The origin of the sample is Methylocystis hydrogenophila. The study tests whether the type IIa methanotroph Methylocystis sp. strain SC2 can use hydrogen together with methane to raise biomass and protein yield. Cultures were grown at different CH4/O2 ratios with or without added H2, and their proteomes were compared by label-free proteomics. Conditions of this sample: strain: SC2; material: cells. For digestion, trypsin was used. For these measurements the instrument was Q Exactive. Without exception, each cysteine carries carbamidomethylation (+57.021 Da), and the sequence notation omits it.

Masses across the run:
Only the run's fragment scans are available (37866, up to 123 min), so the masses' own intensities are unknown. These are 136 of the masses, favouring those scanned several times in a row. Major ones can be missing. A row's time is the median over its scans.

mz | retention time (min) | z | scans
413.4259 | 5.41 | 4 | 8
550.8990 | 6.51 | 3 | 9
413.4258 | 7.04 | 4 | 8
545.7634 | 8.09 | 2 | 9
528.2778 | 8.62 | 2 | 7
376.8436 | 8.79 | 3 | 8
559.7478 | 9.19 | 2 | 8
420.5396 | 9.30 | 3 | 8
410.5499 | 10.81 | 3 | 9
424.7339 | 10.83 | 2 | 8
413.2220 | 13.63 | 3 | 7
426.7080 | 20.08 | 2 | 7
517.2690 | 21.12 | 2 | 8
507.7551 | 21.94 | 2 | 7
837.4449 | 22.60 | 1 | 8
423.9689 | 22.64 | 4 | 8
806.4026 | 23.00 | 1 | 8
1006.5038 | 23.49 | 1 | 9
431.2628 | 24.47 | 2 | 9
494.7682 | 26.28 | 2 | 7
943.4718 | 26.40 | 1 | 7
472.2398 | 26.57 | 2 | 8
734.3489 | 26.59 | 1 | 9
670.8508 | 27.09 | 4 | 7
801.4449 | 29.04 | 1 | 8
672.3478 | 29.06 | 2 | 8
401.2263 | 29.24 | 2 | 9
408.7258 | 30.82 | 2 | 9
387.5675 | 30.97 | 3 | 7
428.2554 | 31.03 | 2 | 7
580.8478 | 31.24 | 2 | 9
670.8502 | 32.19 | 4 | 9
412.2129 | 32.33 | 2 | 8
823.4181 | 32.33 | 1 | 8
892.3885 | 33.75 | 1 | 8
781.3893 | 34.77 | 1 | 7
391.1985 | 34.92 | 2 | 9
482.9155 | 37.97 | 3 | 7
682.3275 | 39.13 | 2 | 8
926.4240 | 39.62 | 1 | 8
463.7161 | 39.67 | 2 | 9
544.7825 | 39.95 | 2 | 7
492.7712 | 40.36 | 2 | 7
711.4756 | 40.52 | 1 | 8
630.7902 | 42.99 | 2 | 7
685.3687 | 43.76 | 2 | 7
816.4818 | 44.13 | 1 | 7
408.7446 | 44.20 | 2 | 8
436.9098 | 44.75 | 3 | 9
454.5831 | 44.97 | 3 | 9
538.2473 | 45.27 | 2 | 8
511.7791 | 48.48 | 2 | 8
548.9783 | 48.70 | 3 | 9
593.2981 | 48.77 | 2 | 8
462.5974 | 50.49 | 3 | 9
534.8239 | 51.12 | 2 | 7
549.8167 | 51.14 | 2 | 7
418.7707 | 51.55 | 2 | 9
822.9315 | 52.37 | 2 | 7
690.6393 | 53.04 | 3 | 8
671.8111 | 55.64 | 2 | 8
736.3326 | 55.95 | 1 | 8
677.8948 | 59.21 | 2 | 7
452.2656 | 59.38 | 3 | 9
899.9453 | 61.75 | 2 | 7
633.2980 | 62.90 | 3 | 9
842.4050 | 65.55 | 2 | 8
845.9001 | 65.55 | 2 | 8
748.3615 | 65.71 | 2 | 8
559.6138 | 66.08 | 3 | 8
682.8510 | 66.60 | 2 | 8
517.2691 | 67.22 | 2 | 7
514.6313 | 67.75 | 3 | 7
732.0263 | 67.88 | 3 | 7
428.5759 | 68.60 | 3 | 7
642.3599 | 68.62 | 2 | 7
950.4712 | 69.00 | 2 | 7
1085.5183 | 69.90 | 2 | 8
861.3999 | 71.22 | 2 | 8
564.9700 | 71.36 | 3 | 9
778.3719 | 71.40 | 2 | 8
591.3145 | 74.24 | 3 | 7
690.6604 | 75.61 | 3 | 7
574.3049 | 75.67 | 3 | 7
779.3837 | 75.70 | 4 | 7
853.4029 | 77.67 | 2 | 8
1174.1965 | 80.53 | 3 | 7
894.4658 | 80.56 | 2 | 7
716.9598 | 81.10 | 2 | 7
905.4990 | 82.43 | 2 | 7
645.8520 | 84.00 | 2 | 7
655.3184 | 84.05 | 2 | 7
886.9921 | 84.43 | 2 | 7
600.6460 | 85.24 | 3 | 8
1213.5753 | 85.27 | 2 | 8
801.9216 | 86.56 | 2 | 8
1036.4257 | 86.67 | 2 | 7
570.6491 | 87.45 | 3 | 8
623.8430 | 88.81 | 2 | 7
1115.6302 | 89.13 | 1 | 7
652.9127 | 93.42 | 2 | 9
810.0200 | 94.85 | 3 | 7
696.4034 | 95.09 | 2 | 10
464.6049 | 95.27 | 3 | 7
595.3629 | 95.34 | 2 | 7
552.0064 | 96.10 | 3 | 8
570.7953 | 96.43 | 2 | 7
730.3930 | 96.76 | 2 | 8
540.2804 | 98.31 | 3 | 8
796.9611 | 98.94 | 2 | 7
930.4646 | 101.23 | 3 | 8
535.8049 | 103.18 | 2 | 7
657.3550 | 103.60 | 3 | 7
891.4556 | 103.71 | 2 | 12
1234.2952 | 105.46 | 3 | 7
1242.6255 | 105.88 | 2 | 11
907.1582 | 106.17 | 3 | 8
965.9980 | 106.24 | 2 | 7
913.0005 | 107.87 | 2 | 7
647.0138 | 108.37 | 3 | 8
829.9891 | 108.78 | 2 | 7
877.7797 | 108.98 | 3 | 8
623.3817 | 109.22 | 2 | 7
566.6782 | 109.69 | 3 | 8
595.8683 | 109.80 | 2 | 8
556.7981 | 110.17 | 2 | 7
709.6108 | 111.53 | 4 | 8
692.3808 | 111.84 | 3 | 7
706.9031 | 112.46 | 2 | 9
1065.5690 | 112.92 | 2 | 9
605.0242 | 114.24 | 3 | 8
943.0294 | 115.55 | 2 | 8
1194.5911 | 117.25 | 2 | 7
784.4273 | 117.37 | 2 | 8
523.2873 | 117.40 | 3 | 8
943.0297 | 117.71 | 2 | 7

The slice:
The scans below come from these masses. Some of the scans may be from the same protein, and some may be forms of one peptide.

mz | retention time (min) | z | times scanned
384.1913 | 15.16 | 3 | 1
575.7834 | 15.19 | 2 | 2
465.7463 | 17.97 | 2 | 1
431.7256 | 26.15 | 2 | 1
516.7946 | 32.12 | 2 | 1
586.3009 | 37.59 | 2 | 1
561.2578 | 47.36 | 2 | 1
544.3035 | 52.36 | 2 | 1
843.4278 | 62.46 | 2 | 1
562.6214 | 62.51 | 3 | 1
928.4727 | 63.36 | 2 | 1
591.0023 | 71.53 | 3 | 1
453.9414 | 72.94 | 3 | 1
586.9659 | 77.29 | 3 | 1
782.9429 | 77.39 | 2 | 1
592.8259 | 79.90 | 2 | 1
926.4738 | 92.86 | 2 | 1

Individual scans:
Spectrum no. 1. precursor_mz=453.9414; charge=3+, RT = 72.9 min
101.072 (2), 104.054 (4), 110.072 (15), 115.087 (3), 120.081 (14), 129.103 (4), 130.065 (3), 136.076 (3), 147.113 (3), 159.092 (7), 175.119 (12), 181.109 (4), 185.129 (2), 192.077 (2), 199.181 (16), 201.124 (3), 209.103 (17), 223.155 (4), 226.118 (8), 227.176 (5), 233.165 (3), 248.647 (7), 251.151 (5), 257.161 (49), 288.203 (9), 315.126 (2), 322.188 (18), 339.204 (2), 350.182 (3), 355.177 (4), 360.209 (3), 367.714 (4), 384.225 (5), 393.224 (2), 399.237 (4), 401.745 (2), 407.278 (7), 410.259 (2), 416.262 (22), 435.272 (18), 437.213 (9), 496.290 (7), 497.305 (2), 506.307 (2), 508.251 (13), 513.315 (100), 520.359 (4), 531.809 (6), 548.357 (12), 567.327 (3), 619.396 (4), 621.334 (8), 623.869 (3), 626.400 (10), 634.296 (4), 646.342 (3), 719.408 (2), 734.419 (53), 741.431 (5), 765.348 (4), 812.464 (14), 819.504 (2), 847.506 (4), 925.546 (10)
Annotation:
175.119,y1
288.203,y2
416.262,y3
513.315,y4
257.161,y4++
626.400,y5
741.431,y6
812.464,y7
925.546,y8
531.809,y9++
567.327,y10++
623.869,y11++
227.176,b2
435.272,b4
548.357,b5
619.396,b6
734.419,b7
367.714,b7++
847.506,b8
399.237,y3-NH3
496.290,y4-NH3
248.647,y4-NH3++
199.181,a2
407.278,a4
520.359,a5
181.109,internal AH-CO
185.129,internal LA
209.103,internal AH
223.155,internal HI-CO
226.118,internal PQ
251.151,internal HI
322.188,internal LAH
339.204,internal IPQ
393.224,internal AHIA
437.213,internal HIAD
101.072,immonium Q
110.072,immonium H
Putative peptide: LLAHIADIPQLR
Est. probability: 99%
Runners-up: none close

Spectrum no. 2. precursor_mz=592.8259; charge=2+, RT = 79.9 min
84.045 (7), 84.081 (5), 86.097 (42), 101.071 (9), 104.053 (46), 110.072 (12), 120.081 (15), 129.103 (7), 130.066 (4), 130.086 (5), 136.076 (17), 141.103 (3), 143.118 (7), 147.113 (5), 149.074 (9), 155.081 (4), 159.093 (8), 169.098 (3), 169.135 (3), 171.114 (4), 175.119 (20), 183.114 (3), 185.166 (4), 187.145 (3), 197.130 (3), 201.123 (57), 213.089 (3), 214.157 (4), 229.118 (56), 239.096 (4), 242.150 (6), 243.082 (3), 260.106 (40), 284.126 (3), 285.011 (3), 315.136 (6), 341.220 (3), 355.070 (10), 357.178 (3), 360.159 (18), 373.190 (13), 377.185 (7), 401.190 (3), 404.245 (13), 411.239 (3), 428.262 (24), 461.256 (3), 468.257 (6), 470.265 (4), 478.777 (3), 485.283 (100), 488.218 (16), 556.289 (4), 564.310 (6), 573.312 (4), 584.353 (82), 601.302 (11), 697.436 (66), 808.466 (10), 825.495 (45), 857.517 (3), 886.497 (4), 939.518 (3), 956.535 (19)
Annotation:
175.119,y1
428.262,y4
485.283,y5
584.353,y6
697.436,y7
825.495,y8
956.535,y9
229.118,b2
360.159,b3
488.218,b4
601.302,b5
411.239,y4-NH3
468.257,y5-NH3
808.466,y8-NH3
201.123,a2
155.081,internal GP
214.157,internal QL-CO
242.150,internal QL
260.106,internal MQ
341.220,internal QLV
373.190,internal LMQ
84.045,immonium Q-NH3
86.097,immonium L/I
101.071,immonium Q
104.053,immonium M
Putative peptide: DLMQLVGPGVR
Est. probability: 99%
Runners-up: none close

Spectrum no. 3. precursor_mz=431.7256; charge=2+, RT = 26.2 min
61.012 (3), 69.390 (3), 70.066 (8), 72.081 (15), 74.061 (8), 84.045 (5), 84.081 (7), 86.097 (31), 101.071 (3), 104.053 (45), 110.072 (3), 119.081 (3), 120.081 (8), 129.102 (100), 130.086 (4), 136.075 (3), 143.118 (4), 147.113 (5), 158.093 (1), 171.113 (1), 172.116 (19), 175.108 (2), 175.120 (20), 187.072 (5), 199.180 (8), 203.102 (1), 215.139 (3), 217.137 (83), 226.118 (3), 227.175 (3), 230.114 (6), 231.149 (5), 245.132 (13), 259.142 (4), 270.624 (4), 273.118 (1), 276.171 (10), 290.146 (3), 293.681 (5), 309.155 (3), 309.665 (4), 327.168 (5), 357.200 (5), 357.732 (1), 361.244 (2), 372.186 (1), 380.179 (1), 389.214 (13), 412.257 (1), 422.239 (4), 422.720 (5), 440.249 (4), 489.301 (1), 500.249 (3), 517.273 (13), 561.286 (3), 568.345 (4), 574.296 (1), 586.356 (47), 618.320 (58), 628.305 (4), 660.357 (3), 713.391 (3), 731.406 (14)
Annotation:
175.120,y1
290.146,y2
389.214,y3
517.273,y4
259.142,y4++
618.320,y5
309.665,y5++
731.406,y6
245.132,b2
158.093,y1-NH3
273.118,y2-NH3
372.186,y3-NH3
500.249,y4-NH3
713.391,y6-H2O
357.200,y6-H2O++
217.137,a2
422.720,parent-H2O++
215.139,internal LT
230.114,internal TQ
72.081,immonium V
74.061,immonium T
84.045,immonium Q-NH3
86.097,immonium L/I
101.071,immonium Q
104.053,immonium M
Putative peptide: MLTQVDR
Est. probability: 99%
Runners-up: none close

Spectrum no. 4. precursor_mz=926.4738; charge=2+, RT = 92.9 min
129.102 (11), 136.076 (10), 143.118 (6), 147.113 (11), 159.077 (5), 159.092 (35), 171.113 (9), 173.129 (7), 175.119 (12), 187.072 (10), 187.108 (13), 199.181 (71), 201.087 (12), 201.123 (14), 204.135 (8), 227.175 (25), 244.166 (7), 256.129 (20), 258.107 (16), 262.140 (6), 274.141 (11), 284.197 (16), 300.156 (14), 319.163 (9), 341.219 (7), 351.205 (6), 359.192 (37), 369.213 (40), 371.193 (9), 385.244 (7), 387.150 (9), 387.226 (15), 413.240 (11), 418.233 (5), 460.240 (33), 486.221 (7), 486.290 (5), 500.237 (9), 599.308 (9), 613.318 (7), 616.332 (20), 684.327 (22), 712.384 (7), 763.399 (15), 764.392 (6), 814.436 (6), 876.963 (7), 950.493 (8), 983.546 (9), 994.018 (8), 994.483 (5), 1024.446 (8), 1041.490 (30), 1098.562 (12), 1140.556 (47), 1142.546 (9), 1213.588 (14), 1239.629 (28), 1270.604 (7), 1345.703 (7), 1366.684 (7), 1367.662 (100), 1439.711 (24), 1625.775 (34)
Annotation:
147.113,y1
262.140,y2
359.192,y3
460.240,y4
616.332,y6
763.399,y7
1041.490,y9
1140.556,y10
1239.629,y11
1439.711,y13
1625.775,y15
227.175,b2
284.197,b3
413.240,b4
613.318,b6
712.384,b7
129.102,y1-H2O
599.308,y6-NH3
199.181,a2
385.244,a4
143.118,internal IG-CO
159.077,internal GE-CO
171.113,internal IG
173.129,internal VT-CO
187.072,internal GE
201.087,internal EA
201.123,internal VT
258.107,internal GEA
300.156,internal IGE
371.193,internal IGEA
387.150,internal GEAE
136.076,immonium Y
Putative peptide: LIGEAEVVDYFGVTPDK
Est. probability: 99%
Runners-up: none close

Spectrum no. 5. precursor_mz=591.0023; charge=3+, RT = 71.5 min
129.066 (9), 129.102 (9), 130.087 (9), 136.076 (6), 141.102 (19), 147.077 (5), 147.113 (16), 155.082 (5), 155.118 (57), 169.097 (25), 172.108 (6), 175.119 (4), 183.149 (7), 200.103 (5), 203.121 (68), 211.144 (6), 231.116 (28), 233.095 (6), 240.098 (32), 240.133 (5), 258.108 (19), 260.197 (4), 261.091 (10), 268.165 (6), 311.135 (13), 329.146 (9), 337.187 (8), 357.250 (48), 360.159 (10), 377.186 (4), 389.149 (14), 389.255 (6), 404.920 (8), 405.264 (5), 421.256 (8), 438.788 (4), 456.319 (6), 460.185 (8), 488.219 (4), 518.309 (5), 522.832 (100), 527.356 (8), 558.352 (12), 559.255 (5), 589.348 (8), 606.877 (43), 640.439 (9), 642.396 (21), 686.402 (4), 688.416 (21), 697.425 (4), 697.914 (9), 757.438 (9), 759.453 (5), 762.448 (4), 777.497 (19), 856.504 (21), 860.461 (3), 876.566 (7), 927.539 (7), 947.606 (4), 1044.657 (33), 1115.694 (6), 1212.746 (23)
Annotation:
147.113,y1
260.197,y2
357.250,y3
456.319,y4
527.356,y5
640.439,y6
777.497,y7
389.255,y7++
876.566,y8
438.788,y8++
947.606,y9
1044.657,y10
522.832,y10++
1115.694,y11
558.352,y11++
1212.746,y12
606.877,y12++
642.396,y13++
231.116,b2
360.159,b3
488.219,b4
559.255,b5
129.102,y1-H2O
130.087,y1-NH3
697.914,y14-NH3++
203.121,a2
141.102,internal AP-CO
169.097,internal AP
172.108,internal QA-CO
183.149,internal PL-CO
200.103,internal QA
211.144,internal PL
233.095,internal ME-CO
240.098,internal EQ-H2O
240.133,internal APA
258.108,internal EQ
261.091,internal ME
268.165,internal PAV
311.135,internal EQA-H2O
329.146,internal EQA
337.187,internal APAP
389.149,internal MEQ
421.256,internal AVHL
460.185,internal MEQA
518.309,internal PAVHL
589.348,internal PAVHLA
Putative peptide: VMEQAPAPAVHLAVPLK
Est. probability: 99%
Runners-up: none close

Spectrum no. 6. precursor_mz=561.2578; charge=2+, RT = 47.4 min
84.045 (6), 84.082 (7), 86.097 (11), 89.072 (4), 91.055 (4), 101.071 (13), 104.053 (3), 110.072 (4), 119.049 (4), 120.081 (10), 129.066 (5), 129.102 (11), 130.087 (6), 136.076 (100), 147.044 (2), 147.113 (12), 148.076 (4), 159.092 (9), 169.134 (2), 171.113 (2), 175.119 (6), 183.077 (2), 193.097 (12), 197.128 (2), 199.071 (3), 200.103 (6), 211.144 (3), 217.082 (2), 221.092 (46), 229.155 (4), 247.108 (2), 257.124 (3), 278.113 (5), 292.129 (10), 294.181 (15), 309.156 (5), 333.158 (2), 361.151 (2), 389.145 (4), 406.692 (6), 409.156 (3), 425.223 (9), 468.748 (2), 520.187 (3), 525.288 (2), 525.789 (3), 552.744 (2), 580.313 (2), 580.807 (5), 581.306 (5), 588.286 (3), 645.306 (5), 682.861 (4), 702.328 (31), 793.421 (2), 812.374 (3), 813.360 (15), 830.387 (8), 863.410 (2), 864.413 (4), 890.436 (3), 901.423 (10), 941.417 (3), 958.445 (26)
Annotation:
147.113,y1
294.181,y2
425.223,y3
588.286,y4
645.306,y5
702.328,y6
830.387,y7
901.423,y8
958.445,y9
221.092,b2
292.129,b3
129.102,y1-H2O
130.087,y1-NH3
813.360,y7-NH3
941.417,y9-NH3
193.097,a2
552.744,parent-NH3++
129.066,internal GA
200.103,internal AQ
257.124,internal GAQ
278.113,internal GGY
409.156,internal GGYM
84.045,immonium Q-NH3
84.082,immonium K-NH3
101.071,immonium Q
104.053,immonium M
120.081,immonium F
136.076,immonium Y
Putative peptide: YGAQGGYMFK
Est. probability: 99%
Runners-up: none close

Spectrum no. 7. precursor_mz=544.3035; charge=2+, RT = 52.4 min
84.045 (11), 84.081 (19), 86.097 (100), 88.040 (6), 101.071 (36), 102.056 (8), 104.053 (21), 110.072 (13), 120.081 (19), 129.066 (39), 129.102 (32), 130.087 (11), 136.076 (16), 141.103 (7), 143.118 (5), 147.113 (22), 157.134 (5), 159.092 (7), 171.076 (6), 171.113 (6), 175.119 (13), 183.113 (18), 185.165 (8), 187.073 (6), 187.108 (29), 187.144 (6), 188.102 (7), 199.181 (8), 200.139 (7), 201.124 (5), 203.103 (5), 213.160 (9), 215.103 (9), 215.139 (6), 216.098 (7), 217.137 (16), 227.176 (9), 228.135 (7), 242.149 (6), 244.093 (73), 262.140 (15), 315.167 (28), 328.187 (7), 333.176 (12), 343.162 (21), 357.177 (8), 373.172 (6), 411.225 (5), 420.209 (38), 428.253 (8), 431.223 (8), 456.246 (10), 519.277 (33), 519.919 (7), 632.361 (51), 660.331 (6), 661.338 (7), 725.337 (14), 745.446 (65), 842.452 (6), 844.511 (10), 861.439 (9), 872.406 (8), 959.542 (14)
Annotation:
147.113,y1
262.140,y2
333.176,y3
420.209,y4
519.277,y5
632.361,y6
745.446,y7
844.511,y8
959.542,y9
129.066,b2
244.093,b3
343.162,b4
456.246,b5
129.102,y1-H2O
130.087,y1-NH3
315.167,y3-H2O
101.071,a2
216.098,a3
428.253,a5
185.165,internal VL-CO
187.073,internal AD
187.108,internal VS
199.181,internal LI-CO
213.160,internal VL
215.103,internal DV
227.176,internal LI
328.187,internal DVL
373.172,internal VSAD
84.081,immonium K-NH3
86.097,immonium L/I
88.040,immonium D
Putative peptide: GADVLIVSADK
Est. probability: 99%
Runners-up: none close

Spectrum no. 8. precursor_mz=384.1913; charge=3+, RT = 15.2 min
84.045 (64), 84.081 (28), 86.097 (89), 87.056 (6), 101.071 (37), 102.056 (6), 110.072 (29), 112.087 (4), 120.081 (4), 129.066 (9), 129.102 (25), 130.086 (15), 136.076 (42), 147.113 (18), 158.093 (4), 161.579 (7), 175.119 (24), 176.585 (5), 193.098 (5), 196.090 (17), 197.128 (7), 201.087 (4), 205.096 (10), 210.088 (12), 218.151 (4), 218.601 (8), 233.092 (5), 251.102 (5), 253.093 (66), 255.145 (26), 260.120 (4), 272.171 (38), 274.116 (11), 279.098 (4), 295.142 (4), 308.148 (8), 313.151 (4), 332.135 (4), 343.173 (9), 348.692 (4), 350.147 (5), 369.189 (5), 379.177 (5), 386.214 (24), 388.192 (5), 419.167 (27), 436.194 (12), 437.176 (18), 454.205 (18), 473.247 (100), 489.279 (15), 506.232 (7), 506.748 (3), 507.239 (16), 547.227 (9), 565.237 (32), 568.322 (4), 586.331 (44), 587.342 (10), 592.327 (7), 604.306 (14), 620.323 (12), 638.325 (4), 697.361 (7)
Annotation:
175.119,y1
272.171,y2
386.214,y3
473.247,y4
586.331,y5
253.093,b2
350.147,b3
437.176,b4
565.237,b5
158.093,y1-NH3
255.145,y2-NH3
369.189,y3-NH3
568.322,y5-H2O
697.361,y6-NH3
348.692,y6-H2O++
332.135,b3-H2O
419.167,b4-H2O
210.088,b4-H2O++
547.227,b5-H2O
274.116,b5-H2O++
295.142,internal PSQ-H2O
313.151,internal PSQ
84.045,immonium Q-NH3
86.097,immonium L/I
87.056,immonium N
101.071,immonium Q
110.072,immonium H
112.087,immonium R-NH3
Putative peptide: HDPSQLSNPR
Est. probability: 99%
Runners-up: none close

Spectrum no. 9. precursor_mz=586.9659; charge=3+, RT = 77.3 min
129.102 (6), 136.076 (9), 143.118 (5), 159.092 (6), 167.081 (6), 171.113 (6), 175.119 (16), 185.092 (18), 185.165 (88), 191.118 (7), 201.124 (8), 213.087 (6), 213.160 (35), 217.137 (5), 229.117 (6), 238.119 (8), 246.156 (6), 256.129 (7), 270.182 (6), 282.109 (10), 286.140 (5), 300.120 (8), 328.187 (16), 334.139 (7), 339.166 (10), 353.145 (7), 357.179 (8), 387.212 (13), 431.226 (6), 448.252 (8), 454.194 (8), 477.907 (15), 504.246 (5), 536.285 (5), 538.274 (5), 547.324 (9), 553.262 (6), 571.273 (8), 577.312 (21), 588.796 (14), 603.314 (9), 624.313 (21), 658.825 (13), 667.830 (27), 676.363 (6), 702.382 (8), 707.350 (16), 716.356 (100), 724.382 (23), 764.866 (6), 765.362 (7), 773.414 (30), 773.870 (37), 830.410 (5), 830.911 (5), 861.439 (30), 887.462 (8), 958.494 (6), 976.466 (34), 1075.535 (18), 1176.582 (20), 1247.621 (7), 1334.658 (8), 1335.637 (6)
Annotation:
175.119,y1
246.156,y2
577.312,y5
724.382,y6
861.439,y7
431.226,y7++
976.466,y8
1075.535,y9
538.274,y9++
1176.582,y10
588.796,y10++
1247.621,y11
624.313,y11++
1334.658,y12
667.830,y12++
716.356,y13++
477.907,y13+++
773.870,y14++
830.410,y15++
213.160,b2
328.187,b3
707.350,y6-NH3
658.825,y12-H2O++
764.866,y14-H2O++
765.362,y14-NH3++
185.165,a2
167.081,internal PS-H2O
185.092,internal PS
201.124,internal TV
213.087,internal DP
229.117,internal LD
238.119,internal PSA-H2O
256.129,internal PSA
282.109,internal DPS-H2O
300.120,internal DPS
357.179,internal PSAT
571.273,internal PSATVD
830.911,y15++ iso1
Putative peptide: VLDPSATVDHFSMIAR
Est. probability: 99%
Runners-up: none close

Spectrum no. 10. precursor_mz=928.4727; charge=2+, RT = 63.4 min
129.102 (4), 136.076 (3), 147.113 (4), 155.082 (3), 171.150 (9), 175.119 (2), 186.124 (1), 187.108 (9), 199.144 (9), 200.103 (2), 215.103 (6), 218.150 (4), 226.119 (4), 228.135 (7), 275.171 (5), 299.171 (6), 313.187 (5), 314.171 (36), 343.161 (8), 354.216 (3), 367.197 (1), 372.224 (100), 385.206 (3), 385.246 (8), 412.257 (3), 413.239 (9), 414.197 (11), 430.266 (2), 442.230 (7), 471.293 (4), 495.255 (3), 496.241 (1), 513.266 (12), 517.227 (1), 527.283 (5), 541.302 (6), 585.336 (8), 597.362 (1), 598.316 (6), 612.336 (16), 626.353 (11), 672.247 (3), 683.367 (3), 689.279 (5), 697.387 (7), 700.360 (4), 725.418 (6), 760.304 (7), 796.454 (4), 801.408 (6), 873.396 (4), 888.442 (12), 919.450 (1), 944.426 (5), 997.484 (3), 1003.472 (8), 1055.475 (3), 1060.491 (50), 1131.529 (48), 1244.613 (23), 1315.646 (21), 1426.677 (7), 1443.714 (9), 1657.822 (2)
Annotation:
147.113,y1
218.150,y2
275.171,y3
372.224,y4
471.293,y5
585.336,y6
700.360,y7
801.408,y8
888.442,y9
1003.472,y10
1060.491,y11
1131.529,y12
1244.613,y13
1315.646,y14
1443.714,y15
199.144,b2
314.171,b3
413.239,b4
541.302,b5
612.336,b6
725.418,b7
796.454,b8
129.102,y1-H2O
354.216,y4-H2O
1426.677,y15-NH3
171.150,a2
385.246,a4
155.082,internal PG
187.108,internal VD-CO
200.103,internal QA
215.103,internal VD
226.119,internal PGA
228.135,internal VQ
299.171,internal VQA
313.187,internal QAL
343.161,internal DVQ
412.257,internal VQAL
414.197,internal DVQA
442.230,internal VDVQ
Putative peptide: VVDVQALAGDSTDNVPGAK
Est. probability: 99%
Runners-up: none close

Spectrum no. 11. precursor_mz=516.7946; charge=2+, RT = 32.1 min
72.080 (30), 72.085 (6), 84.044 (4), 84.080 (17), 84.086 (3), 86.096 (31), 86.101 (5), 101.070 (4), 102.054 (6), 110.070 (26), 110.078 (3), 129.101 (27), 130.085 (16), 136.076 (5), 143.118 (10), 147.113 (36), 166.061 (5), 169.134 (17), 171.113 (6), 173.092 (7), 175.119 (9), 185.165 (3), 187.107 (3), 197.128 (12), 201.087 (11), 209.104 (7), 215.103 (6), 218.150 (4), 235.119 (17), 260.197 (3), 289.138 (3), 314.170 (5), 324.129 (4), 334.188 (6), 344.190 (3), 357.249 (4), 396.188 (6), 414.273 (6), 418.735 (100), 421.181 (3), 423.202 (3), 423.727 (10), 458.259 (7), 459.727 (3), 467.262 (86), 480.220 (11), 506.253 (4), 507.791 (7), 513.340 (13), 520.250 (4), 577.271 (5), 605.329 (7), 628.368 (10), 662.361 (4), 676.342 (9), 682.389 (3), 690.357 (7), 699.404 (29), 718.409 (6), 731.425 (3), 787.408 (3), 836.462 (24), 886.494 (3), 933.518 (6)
Annotation:
147.113,y1
260.197,y2
357.249,y3
414.273,y4
513.340,y5
628.368,y6
699.404,y7
836.462,y8
418.735,y8++
933.518,y9
467.262,y9++
197.128,b2
334.188,b3
520.250,b5
676.342,b7
129.101,y1-H2O
130.085,y1-NH3
458.259,y9-H2O++
169.134,a2
507.791,parent-H2O++
187.107,internal DV-CO
209.104,internal HA
215.103,internal DV
235.119,internal PH
324.129,internal HAD
421.181,internal PHAD
577.271,internal PHADVG
72.080,immonium V
84.080,immonium K-NH3
86.096,immonium L/I
110.070,immonium H
Putative peptide: VPHADVGPIK
Est. probability: 99%
Runners-up: none close

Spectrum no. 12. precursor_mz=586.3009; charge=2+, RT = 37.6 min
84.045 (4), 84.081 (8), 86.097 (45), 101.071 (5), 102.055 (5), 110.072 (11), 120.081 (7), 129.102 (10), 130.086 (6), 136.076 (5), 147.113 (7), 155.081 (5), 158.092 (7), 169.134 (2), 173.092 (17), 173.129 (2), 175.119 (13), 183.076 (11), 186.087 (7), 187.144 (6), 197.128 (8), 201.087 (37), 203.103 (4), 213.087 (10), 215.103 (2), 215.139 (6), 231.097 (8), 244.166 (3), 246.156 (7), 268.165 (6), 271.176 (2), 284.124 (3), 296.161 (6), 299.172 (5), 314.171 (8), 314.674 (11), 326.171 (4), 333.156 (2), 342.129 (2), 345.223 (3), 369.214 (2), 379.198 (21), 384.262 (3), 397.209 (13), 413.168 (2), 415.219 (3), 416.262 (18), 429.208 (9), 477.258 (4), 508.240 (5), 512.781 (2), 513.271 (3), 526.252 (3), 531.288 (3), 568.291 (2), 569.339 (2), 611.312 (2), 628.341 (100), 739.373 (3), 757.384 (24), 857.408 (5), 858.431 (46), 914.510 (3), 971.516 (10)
Annotation:
175.119,y1
246.156,y2
345.223,y3
416.262,y4
531.288,y5
628.341,y6
314.674,y6++
757.384,y7
379.198,y7++
858.431,y8
971.516,y9
201.087,b2
314.171,b3
415.219,b4
158.092,y1-NH3
611.312,y6-NH3
739.373,y7-H2O
477.258,y9-H2O++
183.076,b2-H2O
296.161,b3-H2O
397.209,b4-H2O
526.252,b5-H2O
102.055,a1
173.092,a2
187.144,internal LT-CO
197.128,internal LT-H2O
203.103,internal TE-CO
213.087,internal PD
215.139,internal LT
231.097,internal TE
284.124,internal PDA
342.129,internal EPD
413.168,internal EPDA
84.045,immonium E-H2O
86.097,immonium L/I
Putative peptide: EALTEPDAVAR
Est. probability: 99%
Runners-up: none close

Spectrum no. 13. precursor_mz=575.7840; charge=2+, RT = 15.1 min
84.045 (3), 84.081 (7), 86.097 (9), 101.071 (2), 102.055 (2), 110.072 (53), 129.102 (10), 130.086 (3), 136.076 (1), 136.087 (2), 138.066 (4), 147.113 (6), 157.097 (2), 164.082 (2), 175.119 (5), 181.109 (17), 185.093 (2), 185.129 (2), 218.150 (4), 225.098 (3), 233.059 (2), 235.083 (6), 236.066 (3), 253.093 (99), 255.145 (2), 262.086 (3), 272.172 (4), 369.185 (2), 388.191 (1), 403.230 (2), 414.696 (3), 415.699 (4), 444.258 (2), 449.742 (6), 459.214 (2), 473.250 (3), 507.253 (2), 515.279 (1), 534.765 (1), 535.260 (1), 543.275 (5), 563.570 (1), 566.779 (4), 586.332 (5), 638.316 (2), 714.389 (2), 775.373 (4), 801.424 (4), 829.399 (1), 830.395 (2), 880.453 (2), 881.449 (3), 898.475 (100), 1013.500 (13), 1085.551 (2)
The same neutral mass as scan 8, in a different charge state and at about the same time. Recurring here: scan 8's b2, y1, y2, y4 and y5.
Annotation:
175.119,y1
272.172,y2
473.250,y4
586.332,y5
714.389,y6
801.424,y7
898.475,y8
449.742,y8++
1013.500,y9
507.253,y9++
253.093,b2
255.145,y2-NH3
369.185,y3-NH3
881.449,y8-NH3
235.083,b2-H2O
225.098,a2
566.779,parent-H2O++
157.097,internal PS-CO
185.093,internal PS
84.045,immonium Q-NH3
86.097,immonium L/I
101.071,immonium Q
110.072,immonium H
Putative peptide: HDPSQLSNPR
Est. probability: 99%
Runners-up: none close

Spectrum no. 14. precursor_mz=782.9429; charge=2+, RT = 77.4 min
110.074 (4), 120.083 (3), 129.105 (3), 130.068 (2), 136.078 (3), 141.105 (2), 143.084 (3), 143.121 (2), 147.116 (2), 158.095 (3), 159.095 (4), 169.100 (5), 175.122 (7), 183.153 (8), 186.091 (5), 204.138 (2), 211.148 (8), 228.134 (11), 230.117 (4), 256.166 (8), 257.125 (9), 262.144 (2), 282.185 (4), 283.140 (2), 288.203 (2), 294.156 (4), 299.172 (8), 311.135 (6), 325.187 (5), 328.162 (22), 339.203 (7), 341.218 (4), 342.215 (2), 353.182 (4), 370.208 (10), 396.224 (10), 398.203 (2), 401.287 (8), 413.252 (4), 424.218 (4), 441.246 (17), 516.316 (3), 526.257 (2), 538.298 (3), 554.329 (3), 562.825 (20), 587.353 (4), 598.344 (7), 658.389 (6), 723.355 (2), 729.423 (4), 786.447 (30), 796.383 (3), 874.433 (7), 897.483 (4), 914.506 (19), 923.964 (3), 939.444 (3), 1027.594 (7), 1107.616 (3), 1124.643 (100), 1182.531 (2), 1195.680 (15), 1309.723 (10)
Annotation:
288.203,y2
401.287,y3
516.316,y4
587.353,y5
658.389,y6
729.423,y7
786.447,y8
914.506,y9
1027.594,y10
1124.643,y11
562.825,y11++
1195.680,y12
598.344,y12++
1309.723,y13
143.084,b2
256.166,b3
370.208,b4
441.246,b5
538.298,b6
897.483,y9-NH3
1107.616,y11-NH3
353.182,b4-NH3
424.218,b5-NH3
342.215,a4
413.252,a5
228.134,internal IN
257.125,internal QGA
283.140,internal NAP
299.172,internal AIN
328.162,internal QGAA
339.203,internal PIQ
396.224,internal INAP
Putative peptide: AAINAPIQGAAADIIR
Est. probability: 99%
Runners-up: none close

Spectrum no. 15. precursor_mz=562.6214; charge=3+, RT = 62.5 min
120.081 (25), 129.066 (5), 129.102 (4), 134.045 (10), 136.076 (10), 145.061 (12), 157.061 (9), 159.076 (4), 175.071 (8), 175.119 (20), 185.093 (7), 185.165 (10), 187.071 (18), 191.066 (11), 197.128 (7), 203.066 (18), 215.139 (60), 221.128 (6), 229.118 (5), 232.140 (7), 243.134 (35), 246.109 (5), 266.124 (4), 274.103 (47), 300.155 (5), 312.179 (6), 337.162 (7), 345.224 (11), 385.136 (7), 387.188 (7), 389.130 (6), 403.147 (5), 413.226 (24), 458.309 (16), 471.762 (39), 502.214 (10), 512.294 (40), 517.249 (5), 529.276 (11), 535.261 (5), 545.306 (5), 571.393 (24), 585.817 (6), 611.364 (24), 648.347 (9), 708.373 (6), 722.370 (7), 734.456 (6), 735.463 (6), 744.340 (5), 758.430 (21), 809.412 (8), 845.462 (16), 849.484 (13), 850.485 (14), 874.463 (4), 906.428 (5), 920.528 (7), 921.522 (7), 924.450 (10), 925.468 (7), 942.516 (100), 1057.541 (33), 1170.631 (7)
Annotation: none
Putative peptide: no reliable match

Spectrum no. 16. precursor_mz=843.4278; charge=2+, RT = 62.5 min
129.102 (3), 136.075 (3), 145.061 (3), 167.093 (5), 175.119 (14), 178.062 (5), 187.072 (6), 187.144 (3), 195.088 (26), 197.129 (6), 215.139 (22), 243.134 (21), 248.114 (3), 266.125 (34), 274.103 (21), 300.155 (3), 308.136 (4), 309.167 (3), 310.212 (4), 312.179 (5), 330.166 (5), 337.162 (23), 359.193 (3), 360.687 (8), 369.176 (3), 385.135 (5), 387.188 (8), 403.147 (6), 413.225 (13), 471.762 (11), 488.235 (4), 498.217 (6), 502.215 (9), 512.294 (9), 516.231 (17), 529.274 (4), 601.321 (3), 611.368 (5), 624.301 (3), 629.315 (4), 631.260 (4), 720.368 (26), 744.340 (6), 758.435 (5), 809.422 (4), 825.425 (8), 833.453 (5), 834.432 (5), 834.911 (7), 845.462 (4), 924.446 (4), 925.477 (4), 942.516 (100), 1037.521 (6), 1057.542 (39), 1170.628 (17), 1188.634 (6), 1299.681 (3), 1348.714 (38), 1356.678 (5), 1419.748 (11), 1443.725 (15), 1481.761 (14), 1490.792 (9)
Annotation: none
Putative peptide: no reliable match

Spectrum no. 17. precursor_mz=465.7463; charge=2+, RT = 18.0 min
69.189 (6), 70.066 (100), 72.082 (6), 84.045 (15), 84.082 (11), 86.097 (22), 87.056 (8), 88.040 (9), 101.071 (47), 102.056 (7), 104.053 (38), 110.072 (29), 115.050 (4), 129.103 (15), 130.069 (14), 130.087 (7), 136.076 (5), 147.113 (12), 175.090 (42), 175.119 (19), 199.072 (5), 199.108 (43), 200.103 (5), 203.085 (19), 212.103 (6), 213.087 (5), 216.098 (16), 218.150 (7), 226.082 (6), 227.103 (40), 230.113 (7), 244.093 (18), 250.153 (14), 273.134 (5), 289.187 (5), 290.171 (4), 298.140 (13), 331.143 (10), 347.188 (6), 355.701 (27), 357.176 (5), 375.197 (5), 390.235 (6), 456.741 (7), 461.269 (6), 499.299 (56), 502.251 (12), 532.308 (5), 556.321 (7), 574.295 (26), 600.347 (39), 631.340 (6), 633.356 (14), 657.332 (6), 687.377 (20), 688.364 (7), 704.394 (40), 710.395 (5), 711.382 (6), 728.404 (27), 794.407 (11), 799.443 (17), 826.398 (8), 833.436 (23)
Annotation:
175.119,y1
499.299,y4
250.153,y4++
600.347,y5
728.404,y6
799.443,y7
203.085,b2
331.143,b3
710.395,y6-H2O
711.382,y6-NH3
355.701,y6-H2O++
175.090,a2
456.741,parent-H2O++
199.108,internal TP
200.103,internal AQ
212.103,internal QT-H2O
230.113,internal QT
70.066,immonium P
72.082,immonium V
84.045,immonium Q-NH3
101.071,immonium Q
104.053,immonium M
Putative peptide: MAQTPVQR
Est. probability: 98%
Runners-up: none close

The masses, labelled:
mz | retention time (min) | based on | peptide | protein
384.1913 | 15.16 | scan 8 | HDPSQLSNPR | Polysaccharide biosynthesis enzyme WcbI domain-containing protein (A0ABX6EFW8)
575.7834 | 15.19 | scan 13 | HDPSQLSNPR | Polysaccharide biosynthesis enzyme WcbI domain-containing protein (A0ABX6EFW8)
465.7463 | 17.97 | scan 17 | MAQTPVQR | Glutathione-dependent formaldehyde dehydrogenase (A0A3G8M3N3)
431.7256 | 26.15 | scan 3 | MLTQVDR | Polysaccharide biosynthesis enzyme WcbI domain-containing protein (A0ABX6EFW8)
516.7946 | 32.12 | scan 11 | VPHADVGPIK | Glutathione-dependent formaldehyde dehydrogenase (A0A3G8M3N3)
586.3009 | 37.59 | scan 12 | EALTEPDAVAR | polA
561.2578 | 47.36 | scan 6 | YGAQGGYMFK | Polysaccharide biosynthesis enzyme WcbI domain-containing protein (A0ABX6EFW8)
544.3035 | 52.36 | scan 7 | GADVLIVSADK | polA
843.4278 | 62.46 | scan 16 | no label | -
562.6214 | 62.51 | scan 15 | no label | -
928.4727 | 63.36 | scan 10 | VVDVQALAGDSTDNVPGAK | polA
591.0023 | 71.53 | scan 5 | VMEQAPAPAVHLAVPLK | polA
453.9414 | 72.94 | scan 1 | LLAHIADIPQLR | polA
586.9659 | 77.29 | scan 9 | VLDPSATVDHFSMIAR | Polysaccharide biosynthesis enzyme WcbI domain-containing protein (A0ABX6EFW8)
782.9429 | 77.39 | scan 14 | AAINAPIQGAAADIIR | polA
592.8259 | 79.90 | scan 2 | DLMQLVGPGVR | polA
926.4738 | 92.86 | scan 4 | LIGEAEVVDYFGVTPDK | polA

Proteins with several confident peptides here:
- Scans 1, 2, 4, 5, 7, 10, 12 and 14: 8 peptides of DNA polymerase I (polA, A0ABX6EL63, Methylocystis rosea). These scans cover residues 143-164, 183-218, 252-262, 778-789, 907-922 and 968-984 of its 997 residues.
- Scans 3, 6, 8, 9 and 13: 4 peptides of Polysaccharide biosynthesis enzyme WcbI domain-containing protein (F7D13_04245, A0ABX6EFW8, Methylocystis rosea). These scans cover residues 1-7, 54-69, 271-280 and 310-319 of its 349 residues.
- Scans 11 and 17: 2 peptides of Glutathione-dependent formaldehyde dehydrogenase (EHO51_05650, A0A3G8M3N3, Methylocystis rosea). These scans cover residues 145-154 and 332-339 of its 389 residues.